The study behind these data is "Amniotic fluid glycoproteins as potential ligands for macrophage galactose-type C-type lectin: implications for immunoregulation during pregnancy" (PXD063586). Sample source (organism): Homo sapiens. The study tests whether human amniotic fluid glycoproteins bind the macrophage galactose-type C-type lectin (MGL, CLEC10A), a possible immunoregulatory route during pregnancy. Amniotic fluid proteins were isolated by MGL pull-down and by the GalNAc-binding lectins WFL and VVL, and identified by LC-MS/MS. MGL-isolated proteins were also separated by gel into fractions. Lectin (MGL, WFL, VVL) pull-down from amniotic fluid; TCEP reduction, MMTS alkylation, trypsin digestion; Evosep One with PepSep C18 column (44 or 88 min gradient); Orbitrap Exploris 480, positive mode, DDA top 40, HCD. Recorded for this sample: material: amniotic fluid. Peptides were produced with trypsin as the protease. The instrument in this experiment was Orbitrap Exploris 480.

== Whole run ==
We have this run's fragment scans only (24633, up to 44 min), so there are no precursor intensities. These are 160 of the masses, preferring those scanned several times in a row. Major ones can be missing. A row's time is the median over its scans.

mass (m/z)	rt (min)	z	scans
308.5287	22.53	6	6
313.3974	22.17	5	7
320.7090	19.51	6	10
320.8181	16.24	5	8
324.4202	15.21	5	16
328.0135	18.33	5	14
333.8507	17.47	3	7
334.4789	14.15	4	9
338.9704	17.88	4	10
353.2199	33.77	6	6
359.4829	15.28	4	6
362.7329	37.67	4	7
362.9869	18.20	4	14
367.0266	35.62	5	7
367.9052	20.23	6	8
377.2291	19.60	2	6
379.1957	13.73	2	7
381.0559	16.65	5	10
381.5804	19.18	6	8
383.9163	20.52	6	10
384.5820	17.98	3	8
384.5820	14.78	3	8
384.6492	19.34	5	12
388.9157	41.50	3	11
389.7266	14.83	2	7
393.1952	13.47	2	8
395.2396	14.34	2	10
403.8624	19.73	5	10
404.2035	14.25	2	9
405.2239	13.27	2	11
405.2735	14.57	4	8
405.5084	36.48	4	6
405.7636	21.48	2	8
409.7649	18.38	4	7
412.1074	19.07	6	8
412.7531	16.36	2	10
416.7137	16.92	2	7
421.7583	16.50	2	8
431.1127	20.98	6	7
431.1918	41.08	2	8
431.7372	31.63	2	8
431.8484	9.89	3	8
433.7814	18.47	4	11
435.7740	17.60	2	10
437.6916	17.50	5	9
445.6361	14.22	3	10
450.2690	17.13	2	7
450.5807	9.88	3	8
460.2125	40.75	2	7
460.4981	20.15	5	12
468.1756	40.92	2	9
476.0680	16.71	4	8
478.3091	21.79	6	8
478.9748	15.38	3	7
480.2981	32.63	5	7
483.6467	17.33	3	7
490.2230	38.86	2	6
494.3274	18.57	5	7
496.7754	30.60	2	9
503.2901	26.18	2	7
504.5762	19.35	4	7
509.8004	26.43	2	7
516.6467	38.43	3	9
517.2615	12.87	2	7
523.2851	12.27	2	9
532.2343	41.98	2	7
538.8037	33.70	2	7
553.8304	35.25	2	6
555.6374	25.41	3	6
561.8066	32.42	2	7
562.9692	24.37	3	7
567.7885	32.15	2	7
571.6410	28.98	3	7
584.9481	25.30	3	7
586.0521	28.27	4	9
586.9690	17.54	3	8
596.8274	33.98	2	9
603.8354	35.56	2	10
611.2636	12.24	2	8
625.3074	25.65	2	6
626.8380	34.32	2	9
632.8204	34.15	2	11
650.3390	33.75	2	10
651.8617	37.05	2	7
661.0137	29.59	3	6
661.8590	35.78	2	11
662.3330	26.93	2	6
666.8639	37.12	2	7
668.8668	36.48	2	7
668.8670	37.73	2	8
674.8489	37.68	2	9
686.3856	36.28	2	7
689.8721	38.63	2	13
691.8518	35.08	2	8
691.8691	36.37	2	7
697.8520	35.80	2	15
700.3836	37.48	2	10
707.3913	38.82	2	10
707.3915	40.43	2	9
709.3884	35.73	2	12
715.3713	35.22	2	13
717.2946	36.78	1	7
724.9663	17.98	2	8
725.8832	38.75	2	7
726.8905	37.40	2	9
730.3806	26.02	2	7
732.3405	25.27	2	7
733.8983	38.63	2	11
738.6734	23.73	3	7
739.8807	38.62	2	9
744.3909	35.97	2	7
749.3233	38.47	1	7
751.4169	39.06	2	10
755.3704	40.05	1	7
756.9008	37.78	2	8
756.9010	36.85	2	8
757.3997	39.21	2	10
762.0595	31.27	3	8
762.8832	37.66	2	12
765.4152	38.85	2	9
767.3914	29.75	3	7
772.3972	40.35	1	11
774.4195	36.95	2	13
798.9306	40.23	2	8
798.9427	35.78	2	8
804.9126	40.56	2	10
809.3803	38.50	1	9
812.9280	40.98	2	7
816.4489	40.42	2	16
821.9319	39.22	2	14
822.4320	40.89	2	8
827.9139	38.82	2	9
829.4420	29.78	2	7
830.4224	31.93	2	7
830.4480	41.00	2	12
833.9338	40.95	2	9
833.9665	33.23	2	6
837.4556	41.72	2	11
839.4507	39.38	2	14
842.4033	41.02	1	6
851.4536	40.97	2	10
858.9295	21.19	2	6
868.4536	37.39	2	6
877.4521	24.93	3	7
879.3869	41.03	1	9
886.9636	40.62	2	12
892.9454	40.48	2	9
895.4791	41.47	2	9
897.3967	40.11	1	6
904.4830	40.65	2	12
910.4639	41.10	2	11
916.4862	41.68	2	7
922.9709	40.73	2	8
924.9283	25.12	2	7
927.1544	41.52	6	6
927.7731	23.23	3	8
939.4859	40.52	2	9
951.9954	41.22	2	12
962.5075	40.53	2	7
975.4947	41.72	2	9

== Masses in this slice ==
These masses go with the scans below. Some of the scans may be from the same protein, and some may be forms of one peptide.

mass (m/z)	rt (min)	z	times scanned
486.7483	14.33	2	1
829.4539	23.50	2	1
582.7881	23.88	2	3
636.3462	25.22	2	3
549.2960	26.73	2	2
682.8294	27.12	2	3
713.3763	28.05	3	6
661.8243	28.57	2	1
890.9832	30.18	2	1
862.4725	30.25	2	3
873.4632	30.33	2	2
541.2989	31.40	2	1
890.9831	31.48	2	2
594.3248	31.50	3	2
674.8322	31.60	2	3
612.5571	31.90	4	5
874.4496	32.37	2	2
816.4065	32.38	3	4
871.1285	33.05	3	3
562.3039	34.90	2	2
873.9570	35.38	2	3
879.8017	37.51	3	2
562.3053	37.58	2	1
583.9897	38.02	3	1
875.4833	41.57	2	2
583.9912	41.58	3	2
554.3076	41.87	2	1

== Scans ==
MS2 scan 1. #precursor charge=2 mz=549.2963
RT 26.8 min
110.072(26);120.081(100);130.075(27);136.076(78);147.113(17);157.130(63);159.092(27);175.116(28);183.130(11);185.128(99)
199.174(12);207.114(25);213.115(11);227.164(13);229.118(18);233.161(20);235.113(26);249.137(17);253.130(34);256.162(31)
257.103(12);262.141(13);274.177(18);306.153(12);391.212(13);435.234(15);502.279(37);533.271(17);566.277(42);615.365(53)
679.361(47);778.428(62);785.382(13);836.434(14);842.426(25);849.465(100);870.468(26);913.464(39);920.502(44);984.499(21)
Rank 1: LAAYLMLM[+15.9949]R
Estimated probability: 0.80
Other possibilities: LAAYLM[+15.9949]LMR - 0.15
Too few site-determining ions to place the modification firmly.
Protein: Apolipoprotein B-100 (APOB, P04114)
Matched peaks under the best match: 175.116 y1 | 435.234 y3 | 566.277 y4 | 679.361 y5 | 842.426 y6 | 913.464 y7 | 984.499 y8 | 185.128 b2 | 256.162 b3 | 502.279 y4-64 | 615.365 y5-64 | 778.428 y6-64 | 849.465 y7-64 | 920.502 y8-64 | 157.130 a2 | 136.076 Imm-Y

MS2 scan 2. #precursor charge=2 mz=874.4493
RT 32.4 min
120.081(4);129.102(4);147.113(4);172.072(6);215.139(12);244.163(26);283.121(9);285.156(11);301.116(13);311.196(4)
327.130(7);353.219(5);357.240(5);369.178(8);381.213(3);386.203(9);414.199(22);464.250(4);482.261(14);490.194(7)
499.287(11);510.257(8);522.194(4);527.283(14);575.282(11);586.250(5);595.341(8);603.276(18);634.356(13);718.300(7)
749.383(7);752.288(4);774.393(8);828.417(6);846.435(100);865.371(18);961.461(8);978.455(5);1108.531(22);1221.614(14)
Rank 1: IEGNLIFDPN[+0.9840]NYLPK
Estimated probability: 0.95
Other possibilities: none
Protein: Apolipoprotein B-100 (APOB, P04114)
Matched peaks: 147.113 y1 | 244.163 y2 | 634.356 y5 | 749.383 y6 | 846.435 y7 | 961.461 y8 | 1108.531 y9 | 1221.614 y10 | 414.199 b4 | 527.283 b5 | 129.102 y1-18 | 510.257 b5-17 | 215.139 a2 | 386.203 a4 | 499.287 a5 | 172.072 int GN | 285.156 int GNL | 301.116 int EGN | 327.130 int PN[+0.9840]N | 490.194 int PN[+0.9840]NY | 603.276 int PN[+0.9840]NYL | 120.081 Imm-F

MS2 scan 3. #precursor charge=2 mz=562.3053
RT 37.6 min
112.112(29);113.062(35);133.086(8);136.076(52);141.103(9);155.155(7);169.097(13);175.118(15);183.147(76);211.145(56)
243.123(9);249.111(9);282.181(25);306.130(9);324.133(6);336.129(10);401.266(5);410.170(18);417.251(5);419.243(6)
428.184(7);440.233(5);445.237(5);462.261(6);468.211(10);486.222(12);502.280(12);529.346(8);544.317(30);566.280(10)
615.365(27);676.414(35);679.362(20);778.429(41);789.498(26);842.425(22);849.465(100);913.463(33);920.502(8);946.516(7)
Rank 1: [+26.0157]-LAAYLM[+15.9949]LMR
Estimated probability: 0.80
Other possibilities: none of these - 0.20
Protein: Apolipoprotein B-100 (APOB, P04114), if the peptide is right
Matched peaks: 175.118 y1 | 419.243 y3 | 566.280 y4 | 679.362 y5 | 842.425 y6 | 913.463 y7 | 211.145 b2 | 282.181 b3 | 502.280 y4-64 | 615.365 y5-64 | 778.429 y6-64 | 849.465 y7-64 | 920.502 y8-64 | 112.112 a1 | 183.147 a2 | 136.076 Imm-Y

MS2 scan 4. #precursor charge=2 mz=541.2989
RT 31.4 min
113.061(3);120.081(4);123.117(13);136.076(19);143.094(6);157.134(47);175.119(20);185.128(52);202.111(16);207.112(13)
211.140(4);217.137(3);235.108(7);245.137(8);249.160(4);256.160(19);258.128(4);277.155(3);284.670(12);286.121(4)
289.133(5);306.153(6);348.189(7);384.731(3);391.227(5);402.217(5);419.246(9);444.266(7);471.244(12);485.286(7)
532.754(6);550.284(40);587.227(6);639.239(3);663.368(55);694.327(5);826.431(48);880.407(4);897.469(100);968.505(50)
Rank 1: LAAYLMLMR
Estimated probability: 0.99
Other possibilities: none
Protein: Apolipoprotein B-100 (APOB, P04114)
Matched peaks: 175.119 y1 | 419.246 y3 | 550.284 y4 | 663.368 y5 | 826.431 y6 | 897.469 y7 | 968.505 y8 | 185.128 b2 | 289.133 y2-17 | 402.217 y3-17 | 157.134 a2 | 207.112 int AY-28 | 235.108 int AY | 249.160 int YL-28 | 277.155 int YL | 348.189 int AYL | 136.076 Imm-Y

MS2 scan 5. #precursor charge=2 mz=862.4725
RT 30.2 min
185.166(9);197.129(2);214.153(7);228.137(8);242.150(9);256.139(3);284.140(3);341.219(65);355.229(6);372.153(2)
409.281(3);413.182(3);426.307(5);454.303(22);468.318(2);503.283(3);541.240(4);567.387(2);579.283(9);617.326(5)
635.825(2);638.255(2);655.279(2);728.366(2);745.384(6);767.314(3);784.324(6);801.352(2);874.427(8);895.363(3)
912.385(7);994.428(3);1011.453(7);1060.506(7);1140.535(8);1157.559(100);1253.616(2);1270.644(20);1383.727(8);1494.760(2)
Rank 1: IVQILPWEQNEQVK
Estimated probability: 0.99
Other possibilities: none
Protein: Apolipoprotein B-100 (APOB, P04114)
Matched peaks: 503.283 y4 | 617.326 y5 | 745.384 y6 | 874.427 y7 | 1060.506 y8 | 1157.559 y9 | 579.283 y9^2 | 1270.644 y10 | 635.825 y10^2 | 1383.727 y11 | 341.219 b3 | 454.303 b4 | 567.387 b5 | 1140.535 y9-17 | 1253.616 y10-17 | 1494.760 y12-17 | 185.166 a2 | 426.307 a4 | 214.153 int QI-28 | 242.150 int QI | 284.140 int PW | 372.153 int EQN | 413.182 int PWE | 541.240 int PWEQ | 655.279 int PWEQN | 784.324 int PWEQNE

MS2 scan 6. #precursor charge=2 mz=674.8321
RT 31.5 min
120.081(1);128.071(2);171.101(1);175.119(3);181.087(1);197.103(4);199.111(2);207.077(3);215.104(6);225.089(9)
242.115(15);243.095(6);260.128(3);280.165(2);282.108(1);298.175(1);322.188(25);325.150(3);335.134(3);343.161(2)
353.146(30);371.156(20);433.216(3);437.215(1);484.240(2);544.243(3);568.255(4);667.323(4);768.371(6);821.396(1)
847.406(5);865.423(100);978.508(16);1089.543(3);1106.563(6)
Rank 1: [+26.0157]-ESQLPTVMDFR
Estimated probability: 0.85
Other possibilities: none of these - 0.15
Protein: Apolipoprotein B-100 (APOB, P04114)
Matched peaks: 175.119 y1 | 322.188 y2 | 437.215 y3 | 568.255 y4 | 667.323 y5 | 768.371 y6 | 865.423 y7 | 433.216 y7^2 | 978.508 y8 | 1106.563 y9 | 243.095 b2 | 371.156 b3 | 484.240 b4 | 847.406 y7-18 | 1089.543 y9-17 | 225.089 b2-18 | 353.146 b3-18 | 128.071 a1 | 215.104 a2 | 343.161 a3 | 280.165 int PTV-18 | 298.175 int PTV | 544.243 int PTVMD | 120.081 Imm-F

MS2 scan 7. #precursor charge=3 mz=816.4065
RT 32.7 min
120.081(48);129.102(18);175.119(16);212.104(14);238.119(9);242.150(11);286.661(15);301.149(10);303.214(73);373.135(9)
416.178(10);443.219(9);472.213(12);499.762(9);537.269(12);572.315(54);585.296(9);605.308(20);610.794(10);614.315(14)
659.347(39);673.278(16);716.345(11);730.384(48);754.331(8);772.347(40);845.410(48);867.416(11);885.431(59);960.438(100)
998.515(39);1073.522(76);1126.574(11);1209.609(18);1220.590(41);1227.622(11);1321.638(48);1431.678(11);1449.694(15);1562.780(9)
Rank 1: DK[+57.0215]DQEVLLQTFLDDASPGDKR
Estimated probability: 0.40
Other possibilities: [+57.0215]-DKDQEVLLQTFLDDASPGDKR - 0.20; D[+57.0215]KDQEVLLQTFLDDASPGDKR - 0.10; none of these - 0.30
Too few site-determining ions to place the modification firmly.
Protein: Apolipoprotein B-100 (APOB, P04114), if the peptide is right
Matched peaks under the best match: 175.119 y1 | 303.214 y2 | 572.315 y5 | 286.661 y5^2 | 659.347 y6 | 730.384 y7 | 845.410 y8 | 960.438 y9 | 1073.522 y10 | 537.269 y10^2 | 1220.590 y11 | 610.794 y11^2 | 1321.638 y12 | 1449.694 y13 | 1562.780 y14 | 301.149 b2 | 416.178 b3 | 673.278 b5 | 772.347 b6 | 885.431 b7 | 443.219 b7^2 | 998.515 b8 | 499.762 b8^2 | 1126.574 b9 | 1227.622 b10 | 614.315 b10^2 | 472.213 y9-17^2 | 1431.678 y13-18 | 716.345 y13-18^2 | 754.331 b6-18 | 867.416 b7-18 | 1209.609 b10-18 | 605.308 b10-18^2 | 242.150 int LQ | 373.135 int DQE | 120.081 Imm-F

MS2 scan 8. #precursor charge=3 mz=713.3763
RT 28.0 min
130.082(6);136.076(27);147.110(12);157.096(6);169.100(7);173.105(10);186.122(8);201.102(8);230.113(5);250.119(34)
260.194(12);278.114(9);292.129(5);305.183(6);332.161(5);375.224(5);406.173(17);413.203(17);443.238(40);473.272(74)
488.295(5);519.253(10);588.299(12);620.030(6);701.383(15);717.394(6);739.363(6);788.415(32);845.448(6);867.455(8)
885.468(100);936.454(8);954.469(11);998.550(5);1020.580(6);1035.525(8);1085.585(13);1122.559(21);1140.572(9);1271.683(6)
Rank 1: NYQLYK[+57.0215]SVSLPSLDPASAK
Estimated probability: 0.75
Other possibilities: none of these - 0.25
Protein: Apolipoprotein B-100 (APOB, P04114), if the peptide is right
Matched peaks: 305.183 y3 | 473.272 y5 | 588.299 y6 | 701.383 y7 | 788.415 y8 | 885.468 y9 | 443.238 y9^2 | 998.550 y10 | 1085.585 y11 | 1271.683 y13 | 278.114 b2 | 406.173 b3 | 519.253 b4 | 954.469 b7 | 1140.572 b9 | 867.455 y9-18 | 936.454 b7-18 | 1035.525 b8-18 | 1122.559 b9-18 | 250.119 a2 | 230.113 int ASA | 292.129 int YQ | 413.203 int PSLD | 136.076 Imm-Y

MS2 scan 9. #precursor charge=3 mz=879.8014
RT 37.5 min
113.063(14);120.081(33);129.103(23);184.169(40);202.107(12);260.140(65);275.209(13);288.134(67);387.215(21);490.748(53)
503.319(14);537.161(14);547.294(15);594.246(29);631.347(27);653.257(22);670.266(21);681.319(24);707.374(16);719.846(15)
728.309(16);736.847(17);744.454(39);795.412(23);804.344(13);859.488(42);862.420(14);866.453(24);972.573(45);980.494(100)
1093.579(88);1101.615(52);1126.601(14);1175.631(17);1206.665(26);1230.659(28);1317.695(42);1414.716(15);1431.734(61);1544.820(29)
Rank 1: [+26.0157]-NFVASHIANILNSEELDIQDLKK
Estimated probability: 0.70
Other possibilities: none of these - 0.30
Protein: Apolipoprotein B-100 (APOB, P04114), if the peptide is right
Matched peaks: 275.209 y2 | 503.319 y4 | 859.488 y7 | 972.573 y8 | 1101.615 y9 | 1230.659 y10 | 1317.695 y11 | 1431.734 y12 | 1544.820 y13 | 1175.631 y21^2 | 288.134 b2 | 795.412 b7 | 866.453 b8 | 980.494 b9 | 490.748 b9^2 | 1093.579 b10 | 547.294 b10^2 | 1206.665 b11 | 129.103 y1-18 | 1414.716 y12-17 | 260.140 a2 | 120.081 Imm-F

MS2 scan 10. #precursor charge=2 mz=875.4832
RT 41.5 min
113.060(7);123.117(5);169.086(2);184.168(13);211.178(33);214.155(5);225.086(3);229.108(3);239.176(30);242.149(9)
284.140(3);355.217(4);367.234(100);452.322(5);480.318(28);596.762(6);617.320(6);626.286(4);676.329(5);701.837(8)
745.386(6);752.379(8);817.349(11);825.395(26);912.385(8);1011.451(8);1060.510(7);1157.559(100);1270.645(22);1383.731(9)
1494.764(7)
Compared with scan 5, this peptide measures about 26.02 Da heavier. Shared peaks include scan 5's y5, y6, y8, y9, y10 and y11. Shifted by that mass: that scan's b3 to 367.234, b4 to 480.318.
Rank 1: [+26.0157]-IVQILPWEQNEQVK
Estimated probability: 0.85
Other possibilities: none of these - 0.15
Protein: Apolipoprotein B-100 (APOB, P04114)
Matched peaks: 617.320 y5 | 745.386 y6 | 1060.510 y8 | 1157.559 y9 | 1270.645 y10 | 1383.731 y11 | 239.176 b2 | 367.234 b3 | 480.318 b4 | 1494.764 y12-17 | 211.178 a2 | 452.322 a4 | 214.155 int QI-28 | 242.149 int QI | 284.140 int PW

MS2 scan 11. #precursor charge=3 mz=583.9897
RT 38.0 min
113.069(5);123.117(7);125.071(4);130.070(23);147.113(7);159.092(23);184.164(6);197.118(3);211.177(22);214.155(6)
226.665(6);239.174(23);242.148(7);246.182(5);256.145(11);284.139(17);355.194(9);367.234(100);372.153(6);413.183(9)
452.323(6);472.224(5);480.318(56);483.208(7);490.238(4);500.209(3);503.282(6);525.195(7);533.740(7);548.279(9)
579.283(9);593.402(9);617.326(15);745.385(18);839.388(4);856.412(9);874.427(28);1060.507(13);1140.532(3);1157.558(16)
Same neutral mass as scan 10, at another charge, but 4 min earlier. Shared peaks include scan 10's b2, b3, b4, y5, y6, y8 and y9.
Rank 1: [+26.0157]-IVQILPWEQNEQVK
Estimated probability: 0.90
Other possibilities: none
Protein: Apolipoprotein B-100 (APOB, P04114)
Matched peaks: 147.113 y1 | 246.182 y2 | 503.282 y4 | 617.326 y5 | 745.385 y6 | 874.427 y7 | 1060.507 y8 | 1157.558 y9 | 579.283 y9^2 | 239.174 b2 | 367.234 b3 | 480.318 b4 | 593.402 b5 | 856.412 y7-18 | 1140.532 y9-17 | 452.323 a4 | 214.155 int QI-28 | 242.148 int QI | 256.145 int PW-28 | 284.139 int PW | 372.153 int EQN | 413.183 int PWE | 500.209 int QNEQ | 159.092 Imm-W

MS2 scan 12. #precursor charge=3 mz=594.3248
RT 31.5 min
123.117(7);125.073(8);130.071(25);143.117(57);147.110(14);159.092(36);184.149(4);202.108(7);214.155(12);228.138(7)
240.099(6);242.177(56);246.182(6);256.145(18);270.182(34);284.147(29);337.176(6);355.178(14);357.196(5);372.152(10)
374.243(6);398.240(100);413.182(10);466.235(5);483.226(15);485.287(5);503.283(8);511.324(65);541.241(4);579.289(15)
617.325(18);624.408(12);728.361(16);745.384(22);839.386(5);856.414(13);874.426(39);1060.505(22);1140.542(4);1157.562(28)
Compared with scan 5, the neutral mass is about 57.02 Da heavier. Recurring here: scan 5's y4, y5, y6, y7, y8, y9 and y9^2. Moved by the same mass: scan 5's b3 to 398.240, b4 to 511.324, b5 to 624.408.
Rank 1: [+57.0215]-IVQILPWEQNEQVK
Estimated probability: 0.75
Other possibilities: none of these - 0.25
Protein: Apolipoprotein B-100 (APOB, P04114), if the peptide is right
Matched peaks: 246.182 y2 | 374.243 y3 | 503.283 y4 | 617.325 y5 | 745.384 y6 | 874.426 y7 | 1060.505 y8 | 1157.562 y9 | 579.289 y9^2 | 270.182 b2 | 398.240 b3 | 511.324 b4 | 624.408 b5 | 728.361 y6-17 | 856.414 y7-18 | 1140.542 y9-17 | 143.117 a1 | 372.152 int EQN | 413.182 int PWE | 541.241 int PWEQ | 159.092 Imm-W

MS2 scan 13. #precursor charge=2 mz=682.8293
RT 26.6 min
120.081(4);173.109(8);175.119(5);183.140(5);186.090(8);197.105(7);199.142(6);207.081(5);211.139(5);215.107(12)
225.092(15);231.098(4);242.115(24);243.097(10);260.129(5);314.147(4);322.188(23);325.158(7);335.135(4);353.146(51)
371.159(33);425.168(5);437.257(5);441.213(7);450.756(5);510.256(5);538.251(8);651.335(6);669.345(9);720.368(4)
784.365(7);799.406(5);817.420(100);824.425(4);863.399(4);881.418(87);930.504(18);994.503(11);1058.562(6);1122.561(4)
Compared with scan 6, this peptide measures about 15.99 Da heavier. Recurring here: scan 6's b2, b3, y1 and y2. Moved by the same mass, divided by the ion's charge: scan 6's y6 to 784.365, y7 to 881.418, y7^2 to 441.213, y8 to 994.503, y9 to 1122.561.
Rank 1: [+26.0157]-ESQLPTVM[+15.9949]DFR
Estimated probability: 0.85
Other possibilities: none of these - 0.15
Protein: Apolipoprotein B-100 (APOB, P04114)
Matched peaks: 175.119 y1 | 322.188 y2 | 784.365 y6 | 881.418 y7 | 441.213 y7^2 | 994.503 y8 | 1122.561 y9 | 243.097 b2 | 371.159 b3 | 720.368 y6-64 | 817.420 y7-64 | 930.504 y8-64 | 1058.562 y9-64 | 353.146 b3-18 | 120.081 Imm-F

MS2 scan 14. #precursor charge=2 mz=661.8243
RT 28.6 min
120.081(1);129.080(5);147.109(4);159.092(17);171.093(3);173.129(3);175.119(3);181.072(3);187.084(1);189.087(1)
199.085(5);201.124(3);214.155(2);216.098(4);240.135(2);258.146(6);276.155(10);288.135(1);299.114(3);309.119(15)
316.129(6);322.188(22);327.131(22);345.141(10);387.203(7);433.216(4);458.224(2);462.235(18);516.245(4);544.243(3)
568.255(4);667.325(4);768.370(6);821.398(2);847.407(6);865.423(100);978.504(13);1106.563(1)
Against scan 6, the neutral mass is about 26.02 Da lighter. Shared peaks include that scan's y2, y4, y5, y6, y7, y7^2, y8 and y9. Moved by the same mass: scan 6's b3 to 345.141, b4 to 458.224.
Rank 1: ESQLPTVMDFR
Estimated probability: 0.99
Other possibilities: none
Protein: Apolipoprotein B-100 (APOB, P04114)
Matched peaks: 175.119 y1 | 322.188 y2 | 568.255 y4 | 667.325 y5 | 768.370 y6 | 865.423 y7 | 433.216 y7^2 | 978.504 y8 | 1106.563 y9 | 345.141 b3 | 458.224 b4 | 847.407 y7-18 | 327.131 b3-18 | 189.087 a2 | 173.129 int TV-28 | 201.124 int TV | 216.098 int SQ | 544.243 int PTVMD | 120.081 Imm-F

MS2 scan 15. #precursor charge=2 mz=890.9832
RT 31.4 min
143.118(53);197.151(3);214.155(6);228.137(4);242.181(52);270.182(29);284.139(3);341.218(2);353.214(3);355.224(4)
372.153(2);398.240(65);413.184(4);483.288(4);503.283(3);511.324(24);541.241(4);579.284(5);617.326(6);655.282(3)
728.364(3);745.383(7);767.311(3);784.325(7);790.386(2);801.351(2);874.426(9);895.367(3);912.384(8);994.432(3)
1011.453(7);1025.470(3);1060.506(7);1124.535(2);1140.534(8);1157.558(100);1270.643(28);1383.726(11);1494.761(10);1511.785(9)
Compared with scan 5, the neutral mass is about 57.02 Da heavier. Shared peaks include that scan's y5, y6, y7, y8, y9, y9^2, y10 and y11. Shifted by that mass: scan 5's b3 to 398.240, b4 to 511.324.
Rank 1: [+57.0215]-IVQILPWEQNEQVK
Estimated probability: 0.70
Other possibilities: none of these - 0.30
Protein: Apolipoprotein B-100 (APOB, P04114), if the peptide is right
Matched peaks: 503.283 y4 | 617.326 y5 | 745.383 y6 | 874.426 y7 | 1060.506 y8 | 1157.558 y9 | 579.284 y9^2 | 1270.643 y10 | 1383.726 y11 | 1511.785 y12 | 270.182 b2 | 398.240 b3 | 511.324 b4 | 728.364 y6-17 | 1140.534 y9-17 | 1494.761 y12-17 | 143.118 a1 | 284.139 int PW | 341.218 int VQI | 372.153 int EQN | 413.184 int PWE | 541.241 int PWEQ | 655.282 int PWEQN | 784.325 int PWEQNE

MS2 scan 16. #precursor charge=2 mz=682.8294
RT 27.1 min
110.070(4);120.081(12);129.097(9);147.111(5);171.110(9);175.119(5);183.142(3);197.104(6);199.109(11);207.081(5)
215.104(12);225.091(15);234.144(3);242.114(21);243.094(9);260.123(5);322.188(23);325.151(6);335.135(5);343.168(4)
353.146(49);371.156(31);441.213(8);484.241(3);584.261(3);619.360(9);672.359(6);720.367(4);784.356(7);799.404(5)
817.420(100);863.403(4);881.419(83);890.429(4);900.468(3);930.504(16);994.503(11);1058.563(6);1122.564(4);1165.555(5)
The same precursor as scan 13. Recurring here: scan 13's b3, y1, y2, y7, y7^2, y8 and y9.
Rank 1: [+26.0157]-ESQLPTVM[+15.9949]DFR
Estimated probability: 0.85
Other possibilities: none of these - 0.15
Protein: Apolipoprotein B-100 (APOB, P04114)
Matched peaks: 175.119 y1 | 322.188 y2 | 881.419 y7 | 441.213 y7^2 | 994.503 y8 | 1122.564 y9 | 371.156 b3 | 484.241 b4 | 720.367 y6-64 | 817.420 y7-64 | 863.403 y7-18 | 930.504 y8-64 | 1058.563 y9-64 | 353.146 b3-18 | 215.104 a2 | 199.109 int PT | 120.081 Imm-F

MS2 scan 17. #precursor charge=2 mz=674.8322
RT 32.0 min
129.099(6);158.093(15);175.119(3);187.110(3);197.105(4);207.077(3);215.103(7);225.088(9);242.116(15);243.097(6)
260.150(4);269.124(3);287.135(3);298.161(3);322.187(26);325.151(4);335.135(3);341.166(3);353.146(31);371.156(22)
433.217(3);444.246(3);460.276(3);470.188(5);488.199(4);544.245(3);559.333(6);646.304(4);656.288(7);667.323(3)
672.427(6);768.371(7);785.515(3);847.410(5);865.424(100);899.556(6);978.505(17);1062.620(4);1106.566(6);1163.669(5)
The same precursor as scan 6 and at about the same time. Recurring here: scan 6's y1, y2, y5, y6, y7, y7^2, y8 and y9.
Rank 1: [+26.0157]-ESQLPTVMDFR
Estimated probability: 0.85
Other possibilities: none of these - 0.15
Protein: Apolipoprotein B-100 (APOB, P04114)
Matched peaks: 175.119 y1 | 322.187 y2 | 667.323 y5 | 768.371 y6 | 865.424 y7 | 433.217 y7^2 | 978.505 y8 | 1106.566 y9 | 243.097 b2 | 371.156 b3 | 158.093 y1-17 | 847.410 y7-18 | 225.088 b2-18 | 353.146 b3-18 | 215.103 a2 | 544.245 int PTVMD

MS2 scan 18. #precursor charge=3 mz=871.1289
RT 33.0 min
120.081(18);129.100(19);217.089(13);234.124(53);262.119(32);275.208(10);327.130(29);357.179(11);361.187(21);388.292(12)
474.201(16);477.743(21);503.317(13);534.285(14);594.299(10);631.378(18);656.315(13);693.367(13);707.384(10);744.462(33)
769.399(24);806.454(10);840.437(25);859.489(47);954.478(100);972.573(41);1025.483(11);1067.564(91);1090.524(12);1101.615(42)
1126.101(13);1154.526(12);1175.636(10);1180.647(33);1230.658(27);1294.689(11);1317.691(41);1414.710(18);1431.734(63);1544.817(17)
Rank 1: NFVASHIANILNSEELDIQDLKK
Estimated probability: 0.99
Other possibilities: none
Protein: Apolipoprotein B-100 (APOB, P04114)
Matched peaks: 275.208 y2 | 388.292 y3 | 503.317 y4 | 631.378 y5 | 744.462 y6 | 859.489 y7 | 972.573 y8 | 1101.615 y9 | 1230.658 y10 | 1317.691 y11 | 1431.734 y12 | 1544.817 y13 | 1126.101 y20^2 | 1175.636 y21^2 | 262.119 b2 | 361.187 b3 | 656.315 b6 | 769.399 b7 | 840.437 b8 | 954.478 b9 | 477.743 b9^2 | 1067.564 b10 | 534.285 b10^2 | 1180.647 b11 | 1294.689 b12 | 1414.710 y12-17 | 234.124 a2 | 357.179 int DIQ | 120.081 Imm-F

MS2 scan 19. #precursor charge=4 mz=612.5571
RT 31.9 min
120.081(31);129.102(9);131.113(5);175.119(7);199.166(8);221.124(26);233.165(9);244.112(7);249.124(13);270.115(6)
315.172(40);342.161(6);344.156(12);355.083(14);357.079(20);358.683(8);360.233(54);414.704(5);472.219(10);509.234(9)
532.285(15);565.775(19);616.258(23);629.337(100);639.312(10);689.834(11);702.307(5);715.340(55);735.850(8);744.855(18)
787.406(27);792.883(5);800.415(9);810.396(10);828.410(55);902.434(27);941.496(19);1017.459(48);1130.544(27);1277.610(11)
Rank 1: DKDQEVLLQTFLDDASPGDK[+57.0215]R
Estimated probability: 0.90
Other possibilities: none
Protein: Apolipoprotein B-100 (APOB, P04114)
Matched peaks: 175.119 y1 | 360.233 y2 | 532.285 y4 | 629.337 y5 | 315.172 y5^2 | 787.406 y7 | 902.434 y8 | 1017.459 y9 | 509.234 y9^2 | 1130.544 y10 | 565.775 y10^2 | 1277.610 y11 | 639.312 y11^2 | 689.834 y12^2 | 244.112 b4^2 | 616.258 b5 | 828.410 b7 | 941.496 b8 | 744.855 y13-18^2 | 800.415 a7 | 249.124 int TF | 120.081 Imm-F

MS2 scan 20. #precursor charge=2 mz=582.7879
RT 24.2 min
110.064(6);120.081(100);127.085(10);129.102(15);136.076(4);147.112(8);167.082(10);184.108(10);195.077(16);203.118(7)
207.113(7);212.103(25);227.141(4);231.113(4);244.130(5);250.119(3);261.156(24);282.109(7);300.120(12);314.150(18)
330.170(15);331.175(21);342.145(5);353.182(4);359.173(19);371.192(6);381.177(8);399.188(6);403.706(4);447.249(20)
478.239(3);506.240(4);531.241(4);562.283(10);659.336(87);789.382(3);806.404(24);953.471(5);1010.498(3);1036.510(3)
Rank 1: [+26.0157]-QGFFPDSVNK
Estimated probability: 0.85
Other possibilities: none of these - 0.15
Protein: Apolipoprotein B-100 (APOB, P04114)
Matched peaks: 147.112 y1 | 261.156 y2 | 562.283 y5 | 659.336 y6 | 330.170 y6^2 | 806.404 y7 | 403.706 y7^2 | 953.471 y8 | 1010.498 y9 | 212.103 b2 | 359.173 b3 | 506.240 b4 | 129.102 y1-18 | 244.130 y2-17 | 789.382 y7-17 | 195.077 b2-17 | 342.145 b3-17 | 127.085 a1 | 184.108 a2 | 331.175 a3 | 282.109 int PDS-18 | 300.120 int PDS | 399.188 int PDSV | 120.081 Imm-F

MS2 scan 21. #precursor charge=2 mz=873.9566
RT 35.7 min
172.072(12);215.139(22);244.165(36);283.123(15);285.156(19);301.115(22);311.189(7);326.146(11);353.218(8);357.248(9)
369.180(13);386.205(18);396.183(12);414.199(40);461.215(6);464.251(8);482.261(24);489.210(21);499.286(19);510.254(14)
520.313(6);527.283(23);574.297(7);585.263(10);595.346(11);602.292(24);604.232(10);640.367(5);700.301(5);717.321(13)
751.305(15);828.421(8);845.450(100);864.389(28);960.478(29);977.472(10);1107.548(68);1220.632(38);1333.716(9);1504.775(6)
Compared with scan 2, this peptide measures about 0.99 Da lighter. Recurring here: scan 2's b4, b5 and y2. Moved by the same mass: scan 2's y7 to 845.450, y8 to 960.478, y9 to 1107.548, y10 to 1220.632.
Rank 1: IEGNLIFDPNNYLPK
Estimated probability: 0.99
Other possibilities: none
Protein: Apolipoprotein B-100 (APOB, P04114)
Matched peaks: 244.165 y2 | 357.248 y3 | 520.313 y4 | 845.450 y7 | 960.478 y8 | 1107.548 y9 | 1220.632 y10 | 1333.716 y11 | 1504.775 y13 | 414.199 b4 | 527.283 b5 | 640.367 b6 | 828.421 y7-17 | 510.254 b5-17 | 215.139 a2 | 386.205 a4 | 499.286 a5 | 172.072 int GN | 285.156 int GNL | 301.115 int EGN | 326.146 int PNN | 489.210 int PNNY | 602.292 int PNNYL

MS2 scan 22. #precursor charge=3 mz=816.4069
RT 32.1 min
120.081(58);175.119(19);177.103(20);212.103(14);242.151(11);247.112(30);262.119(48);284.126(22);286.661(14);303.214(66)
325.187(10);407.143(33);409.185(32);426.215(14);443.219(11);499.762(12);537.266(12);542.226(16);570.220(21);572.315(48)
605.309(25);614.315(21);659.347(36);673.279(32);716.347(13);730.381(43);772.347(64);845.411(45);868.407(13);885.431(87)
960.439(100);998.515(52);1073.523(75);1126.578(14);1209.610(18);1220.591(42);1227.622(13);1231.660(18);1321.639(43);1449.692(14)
Rank 1: DK[+57.0215]DQEVLLQTFLDDASPGDKR
Estimated probability: 0.50
Other possibilities: D[+57.0215]KDQEVLLQTFLDDASPGDKR - 0.10; DKDQE[+57.0215]VLLQTFLDDASPGDKR - 0.05; DKD[+57.0215]QEVLLQTFLDDASPGDKR - 0.05; none of these - 0.30
Too few site-determining ions to place the modification firmly.
Protein: Apolipoprotein B-100 (APOB, P04114), if the peptide is right
Matched peaks under the best match: 175.119 y1 | 303.214 y2 | 572.315 y5 | 286.661 y5^2 | 659.347 y6 | 730.381 y7 | 845.411 y8 | 960.439 y9 | 1073.523 y10 | 537.266 y10^2 | 1220.591 y11 | 1321.639 y12 | 1449.692 y13 | 673.279 b5 | 772.347 b6 | 885.431 b7 | 443.219 b7^2 | 998.515 b8 | 499.762 b8^2 | 1126.578 b9 | 1227.622 b10 | 614.315 b10^2 | 716.347 y13-18^2 | 284.126 b2-17 | 868.407 b7-17 | 1209.610 b10-18 | 605.309 b10-18^2 | 242.151 int LQ | 120.081 Imm-F

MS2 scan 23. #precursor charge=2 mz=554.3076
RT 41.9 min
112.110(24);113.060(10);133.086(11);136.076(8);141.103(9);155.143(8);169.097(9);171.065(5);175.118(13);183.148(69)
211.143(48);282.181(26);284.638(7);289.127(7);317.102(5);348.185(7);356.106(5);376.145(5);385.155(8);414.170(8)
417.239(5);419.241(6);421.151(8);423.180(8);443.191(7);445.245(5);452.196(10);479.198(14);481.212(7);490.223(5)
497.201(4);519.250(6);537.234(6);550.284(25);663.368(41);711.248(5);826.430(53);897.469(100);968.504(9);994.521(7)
Compared with scan 4, the neutral mass is about 26.02 Da heavier. Recurring here: scan 4's y1, y3, y4, y5, y6, y7 and y8. Moved by the same mass: that scan's b2 to 211.143.
Rank 1: [+26.0157]-LAAYLMLMR
Estimated probability: 0.80
Other possibilities: none of these - 0.20
Protein: Apolipoprotein B-100 (APOB, P04114), if the peptide is right
Matched peaks: 175.118 y1 | 419.241 y3 | 550.284 y4 | 663.368 y5 | 826.430 y6 | 897.469 y7 | 968.504 y8 | 211.143 b2 | 282.181 b3 | 445.245 b4 | 112.110 a1 | 183.148 a2 | 136.076 Imm-Y

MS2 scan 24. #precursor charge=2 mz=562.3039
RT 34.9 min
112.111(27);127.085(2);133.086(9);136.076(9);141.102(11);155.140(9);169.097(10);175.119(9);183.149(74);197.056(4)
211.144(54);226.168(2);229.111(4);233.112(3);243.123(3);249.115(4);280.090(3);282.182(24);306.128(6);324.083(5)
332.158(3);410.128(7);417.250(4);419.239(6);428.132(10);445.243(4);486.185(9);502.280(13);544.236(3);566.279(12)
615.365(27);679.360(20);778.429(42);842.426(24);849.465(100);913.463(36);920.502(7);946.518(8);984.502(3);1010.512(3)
Rank 1: [+26.0157]-LAAYLM[+15.9949]LMR
Estimated probability: 0.80
Other possibilities: none of these - 0.20
Protein: Apolipoprotein B-100 (APOB, P04114), if the peptide is right
Matched peaks: 175.119 y1 | 419.239 y3 | 566.279 y4 | 679.360 y5 | 842.426 y6 | 913.463 y7 | 984.502 y8 | 211.144 b2 | 282.182 b3 | 445.243 b4 | 502.280 y4-64 | 615.365 y5-64 | 778.429 y6-64 | 849.465 y7-64 | 920.502 y8-64 | 112.111 a1 | 183.149 a2 | 417.250 a4 | 136.076 Imm-Y

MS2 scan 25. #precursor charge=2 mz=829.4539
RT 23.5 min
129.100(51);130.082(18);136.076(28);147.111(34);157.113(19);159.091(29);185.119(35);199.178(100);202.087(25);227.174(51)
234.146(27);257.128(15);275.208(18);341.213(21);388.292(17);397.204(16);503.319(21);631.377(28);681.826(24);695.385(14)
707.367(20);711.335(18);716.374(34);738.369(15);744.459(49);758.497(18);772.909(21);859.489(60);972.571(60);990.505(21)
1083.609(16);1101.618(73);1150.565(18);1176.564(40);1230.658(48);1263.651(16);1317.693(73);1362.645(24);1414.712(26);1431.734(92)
Compared with scan 18, the neutral mass is about 953.47 Da lighter. The peaks in common include scan 18's y5, y6, y7, y8, y9, y10, y11 and y12. Moved by the same mass: scan 18's b11 to 227.174 (b2 here), b12 to 341.213 (b3 here).
Rank 1: ILNSEELDIQDLKK
Estimated probability: 0.99
Other possibilities: none
Protein: Apolipoprotein B-100 (APOB, P04114)
Matched peaks: 147.111 y1 | 275.208 y2 | 388.292 y3 | 503.319 y4 | 631.377 y5 | 744.459 y6 | 859.489 y7 | 972.571 y8 | 1101.618 y9 | 1230.658 y10 | 1317.693 y11 | 1431.734 y12 | 716.374 y12^2 | 772.909 y13^2 | 227.174 b2 | 341.213 b3 | 1083.609 y9-18 | 1414.712 y12-17 | 707.367 y12-18^2 | 199.178 a2

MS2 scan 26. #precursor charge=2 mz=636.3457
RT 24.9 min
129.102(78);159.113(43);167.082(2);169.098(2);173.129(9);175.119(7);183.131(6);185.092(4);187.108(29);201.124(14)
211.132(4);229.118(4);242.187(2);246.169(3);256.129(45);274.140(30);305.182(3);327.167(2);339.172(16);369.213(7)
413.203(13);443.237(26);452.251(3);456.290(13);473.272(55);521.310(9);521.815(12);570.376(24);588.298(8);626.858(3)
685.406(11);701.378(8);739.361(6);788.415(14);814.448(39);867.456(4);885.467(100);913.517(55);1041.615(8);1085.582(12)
Rank 1: SVSLPSLDPASAK
Estimated probability: 0.99
Other possibilities: none
Protein: Apolipoprotein B-100 (APOB, P04114)
Matched peaks: 305.182 y3 | 473.272 y5 | 588.298 y6 | 701.378 y7 | 788.415 y8 | 885.467 y9 | 443.237 y9^2 | 1085.582 y11 | 187.108 b2 | 274.140 b3 | 129.102 y1-18 | 201.124 y2-17 | 867.456 y9-18 | 169.098 b2-18 | 256.129 b3-18 | 369.213 b4-18 | 159.113 a2 | 167.082 int PS-18 | 185.092 int PS | 229.118 int LD | 327.167 int PASA | 413.203 int PSLD

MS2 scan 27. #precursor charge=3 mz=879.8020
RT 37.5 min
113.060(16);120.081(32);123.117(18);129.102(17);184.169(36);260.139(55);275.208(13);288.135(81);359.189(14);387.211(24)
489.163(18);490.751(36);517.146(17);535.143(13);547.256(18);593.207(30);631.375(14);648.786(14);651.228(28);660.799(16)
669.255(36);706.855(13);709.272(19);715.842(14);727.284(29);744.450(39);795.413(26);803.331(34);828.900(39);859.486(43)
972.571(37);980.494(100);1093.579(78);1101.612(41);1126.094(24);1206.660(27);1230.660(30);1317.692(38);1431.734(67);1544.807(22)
Relative to scan 18, the neutral mass is about 26.02 Da heavier. Recurring here: scan 18's y7, y8, y9, y10, y11, y12, y13 and y20^2. Shifted by that mass, divided by the ion's charge: scan 18's b2 to 288.135, b7 to 795.413, b9 to 980.494, b9^2 to 490.751, b10 to 1093.579.
Rank 1: [+26.0157]-NFVASHIANILNSEELDIQDLKK
Estimated probability: 0.80
Other possibilities: none of these - 0.20
Protein: Apolipoprotein B-100 (APOB, P04114), if the peptide is right
Matched peaks: 275.208 y2 | 631.375 y5 | 859.486 y7 | 972.571 y8 | 1101.612 y9 | 1230.660 y10 | 1317.692 y11 | 1431.734 y12 | 1544.807 y13 | 1126.094 y20^2 | 288.135 b2 | 795.413 b7 | 980.494 b9 | 490.751 b9^2 | 1093.579 b10 | 1206.660 b11 | 129.102 y1-18 | 260.139 a2 | 120.081 Imm-F

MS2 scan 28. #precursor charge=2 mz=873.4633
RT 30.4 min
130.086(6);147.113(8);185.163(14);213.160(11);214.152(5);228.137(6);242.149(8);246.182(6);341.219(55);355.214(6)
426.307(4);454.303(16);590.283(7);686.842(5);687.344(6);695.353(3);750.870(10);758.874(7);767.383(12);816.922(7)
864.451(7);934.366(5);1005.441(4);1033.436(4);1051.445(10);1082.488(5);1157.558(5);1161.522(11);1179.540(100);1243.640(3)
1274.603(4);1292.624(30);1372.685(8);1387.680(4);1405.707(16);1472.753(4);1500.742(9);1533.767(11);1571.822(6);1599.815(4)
Against scan 5, the neutral mass is about 21.98 Da heavier. Shared peaks include scan 5's b3 and b4. Moved by the same mass: that scan's y8 to 1082.488, y9 to 1179.540, y10 to 1292.624, y11 to 1405.707.
Rank 1: IVQILPWEQNEQVK, carrying a sodium ion in place of a proton (+21.982 Da) at an undetermined site
Estimated probability: 0.90
Other possibilities: none
Protein: Apolipoprotein B-100 (APOB, P04114)
Matched peaks: 147.113 y1 | 246.182 y2 | 1082.488 y8 | 1179.540 y9 | 1292.624 y10 | 1405.707 y11 | 1533.767 y12 | 767.383 y12^2 | 816.922 y13^2 | 213.160 b2 | 341.219 b3 | 454.303 b4 | 1243.640 b10 | 1372.685 b11 | 1500.742 b12 | 1599.815 b13 | 130.086 y1-17 | 1161.522 y9-18 | 1274.603 y10-18 | 758.874 y12-17^2 | 185.163 a2 | 426.307 a4 | 1472.753 a12 | 1571.822 a13 | 864.451 p-18^2 | 228.137 int VQ | 242.149 int QI

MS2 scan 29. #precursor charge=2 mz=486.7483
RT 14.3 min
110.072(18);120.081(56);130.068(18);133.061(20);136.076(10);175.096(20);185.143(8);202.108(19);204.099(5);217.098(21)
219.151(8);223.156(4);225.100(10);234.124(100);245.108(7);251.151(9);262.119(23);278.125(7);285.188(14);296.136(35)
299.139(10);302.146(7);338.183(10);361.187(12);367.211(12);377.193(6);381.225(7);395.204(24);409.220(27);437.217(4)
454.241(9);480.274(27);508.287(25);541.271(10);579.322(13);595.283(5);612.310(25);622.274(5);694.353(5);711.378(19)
Rank 1: NFVASHIAN
Estimated probability: 0.99
Other possibilities: none
Protein: Apolipoprotein B-100 (APOB, P04114)
Matched peaks: 133.061 y1 | 204.099 y2 | 454.241 y4 | 541.271 y5 | 612.310 y6 | 711.378 y7 | 262.119 b2 | 361.187 b3 | 437.217 y4-17 | 595.283 y6-17 | 694.353 y7-17 | 234.124 a2 | 223.156 int HI-28 | 225.100 int SH | 251.151 int HI | 278.125 int ASH-18 | 296.136 int ASH | 338.183 int SHI | 395.204 int VASH | 409.220 int ASHI | 110.072 Imm-H | 120.081 Imm-F

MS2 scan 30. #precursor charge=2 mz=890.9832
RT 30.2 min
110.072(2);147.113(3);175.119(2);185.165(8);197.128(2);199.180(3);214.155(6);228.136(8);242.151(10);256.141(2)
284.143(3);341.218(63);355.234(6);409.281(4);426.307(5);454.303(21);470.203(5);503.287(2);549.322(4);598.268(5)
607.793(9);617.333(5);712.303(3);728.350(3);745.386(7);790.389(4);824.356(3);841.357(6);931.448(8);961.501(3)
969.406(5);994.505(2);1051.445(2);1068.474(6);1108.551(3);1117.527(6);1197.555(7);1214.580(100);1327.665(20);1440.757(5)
Compared with scan 5, the neutral mass is about 57.02 Da heavier. The peaks in common include that scan's b3, b4, y4 and y6. Moved by the same mass, divided by the ion's charge: that scan's y7 to 931.448, y8 to 1117.527, y9 to 1214.580, y9^2 to 607.793, y10 to 1327.665.
Rank 1: IVQILPWE[+57.0215]QNEQVK
Estimated probability: 0.90
Other possibilities: none
Protein: Apolipoprotein B-100 (APOB, P04114)
Matched peaks: 147.113 y1 | 503.287 y4 | 745.386 y6 | 931.448 y7 | 1117.527 y8 | 1214.580 y9 | 607.793 y9^2 | 1327.665 y10 | 1440.757 y11 | 341.218 b3 | 454.303 b4 | 1197.555 y9-17 | 185.165 a2 | 426.307 a4 | 214.155 int QI-28 | 228.136 int VQ | 242.151 int QI | 355.234 int QIL | 470.203 int PWE[+57.0215] | 712.303 int PWE[+57.0215]QN

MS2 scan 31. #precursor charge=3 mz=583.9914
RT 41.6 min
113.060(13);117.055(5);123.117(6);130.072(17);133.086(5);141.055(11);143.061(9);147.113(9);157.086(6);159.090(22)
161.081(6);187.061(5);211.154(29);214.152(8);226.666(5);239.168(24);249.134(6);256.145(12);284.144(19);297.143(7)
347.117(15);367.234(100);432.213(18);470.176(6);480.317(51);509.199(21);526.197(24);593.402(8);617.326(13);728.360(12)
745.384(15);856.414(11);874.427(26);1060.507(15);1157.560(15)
The same neutral mass as scan 10, in a different charge state and at about the same time. The peaks in common include that scan's b3, b4, y5, y6, y8 and y9.
Rank 1: [+26.0157]-IVQILPWEQNEQVK
Estimated probability: 0.90
Other possibilities: none
Protein: Apolipoprotein B-100 (APOB, P04114)
Matched peaks: 147.113 y1 | 617.326 y5 | 745.384 y6 | 874.427 y7 | 1060.507 y8 | 1157.560 y9 | 367.234 b3 | 480.317 b4 | 593.402 b5 | 728.360 y6-17 | 856.414 y7-18 | 159.090 Imm-W

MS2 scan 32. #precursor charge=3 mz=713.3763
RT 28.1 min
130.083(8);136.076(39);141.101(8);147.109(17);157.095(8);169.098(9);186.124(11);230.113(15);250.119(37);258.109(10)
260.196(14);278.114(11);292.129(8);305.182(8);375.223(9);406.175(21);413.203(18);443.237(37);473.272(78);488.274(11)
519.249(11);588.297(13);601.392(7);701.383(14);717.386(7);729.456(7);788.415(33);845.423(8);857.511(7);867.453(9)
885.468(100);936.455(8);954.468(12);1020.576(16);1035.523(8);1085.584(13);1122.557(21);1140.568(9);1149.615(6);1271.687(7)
Relative to scan 26, the neutral mass is about 866.43 Da heavier. Shared peaks include that scan's y3, y5, y6, y7, y8, y9, y9^2 and y11. Shifted by that mass: scan 26's b3 to 1140.568 (b9 here).
Rank 1: NYQLYK[+57.0215]SVSLPSLDPASAK
Estimated probability: 0.70
Other possibilities: none of these - 0.30
Protein: Apolipoprotein B-100 (APOB, P04114), if the peptide is right
Matched peaks: 305.182 y3 | 473.272 y5 | 588.297 y6 | 701.383 y7 | 788.415 y8 | 885.468 y9 | 443.237 y9^2 | 1085.584 y11 | 1271.687 y13 | 278.114 b2 | 406.175 b3 | 954.468 b7 | 1140.568 b9 | 936.455 b7-18 | 1035.523 b8-18 | 1122.557 b9-18 | 250.119 a2 | 141.101 int PA-28 | 169.098 int PA | 230.113 int ASA | 292.129 int YQ | 413.203 int PSLD | 136.076 Imm-Y

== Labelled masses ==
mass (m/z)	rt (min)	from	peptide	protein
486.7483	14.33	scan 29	NFVASHIAN	APOB
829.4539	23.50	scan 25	ILNSEELDIQDLKK	APOB
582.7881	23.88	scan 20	[+26.0157]-QGFFPDSVNK	APOB
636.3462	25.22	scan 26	SVSLPSLDPASAK	APOB
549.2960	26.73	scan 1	LAAYLMLM[+15.9949]R (site uncertain)	APOB
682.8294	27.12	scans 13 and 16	[+26.0157]-ESQLPTVM[+15.9949]DFR	APOB
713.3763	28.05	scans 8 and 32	NYQLYK[+57.0215]SVSLPSLDPASAK (uncertain)	APOB, if the peptide is right
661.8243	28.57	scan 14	ESQLPTVMDFR	APOB
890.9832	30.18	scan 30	IVQILPWE[+57.0215]QNEQVK	APOB
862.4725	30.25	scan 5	IVQILPWEQNEQVK	APOB
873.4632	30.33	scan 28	IVQILPWEQNEQVK + a sodium ion in place of a proton (+21.982 Da) (site open)	APOB
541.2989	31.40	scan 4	LAAYLMLMR	APOB
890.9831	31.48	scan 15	[+57.0215]-IVQILPWEQNEQVK (uncertain)	APOB, if the peptide is right
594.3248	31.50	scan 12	[+57.0215]-IVQILPWEQNEQVK (uncertain)	APOB, if the peptide is right
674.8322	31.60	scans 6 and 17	[+26.0157]-ESQLPTVMDFR	APOB
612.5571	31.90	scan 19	DKDQEVLLQTFLDDASPGDK[+57.0215]R	APOB
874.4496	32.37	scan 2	IEGNLIFDPN[+0.9840]NYLPK	APOB
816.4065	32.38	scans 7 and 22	DK[+57.0215]DQEVLLQTFLDDASPGDKR (only a guess)	APOB, if the peptide is right
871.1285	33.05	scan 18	NFVASHIANILNSEELDIQDLKK	APOB
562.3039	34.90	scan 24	[+26.0157]-LAAYLM[+15.9949]LMR (uncertain)	APOB, if the peptide is right
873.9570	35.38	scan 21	IEGNLIFDPNNYLPK	APOB
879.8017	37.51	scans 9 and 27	[+26.0157]-NFVASHIANILNSEELDIQDLKK (uncertain)	APOB, if the peptide is right
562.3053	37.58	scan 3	[+26.0157]-LAAYLM[+15.9949]LMR (uncertain)	APOB, if the peptide is right
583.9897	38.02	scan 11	[+26.0157]-IVQILPWEQNEQVK	APOB
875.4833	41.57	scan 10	[+26.0157]-IVQILPWEQNEQVK	APOB
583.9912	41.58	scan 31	[+26.0157]-IVQILPWEQNEQVK	APOB
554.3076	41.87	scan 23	[+26.0157]-LAAYLMLMR (uncertain)	APOB, if the peptide is right

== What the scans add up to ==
- Scans 1, 2, 4, 5, 6, 10, 11, 13, 14, 16, 17, 18, 19, 20, 21, 25, 26, 28, 29, 30 and 31: 10 peptides of Apolipoprotein B-100 (APOB, P04114). These scans cover residues 538-567, 577-613, 621-631, 642-669 and 708-717 of its 4563 residues. Scans 3, 7, 8, 9, 12, 15, 22, 23, 24, 27 and 32 may belong here too.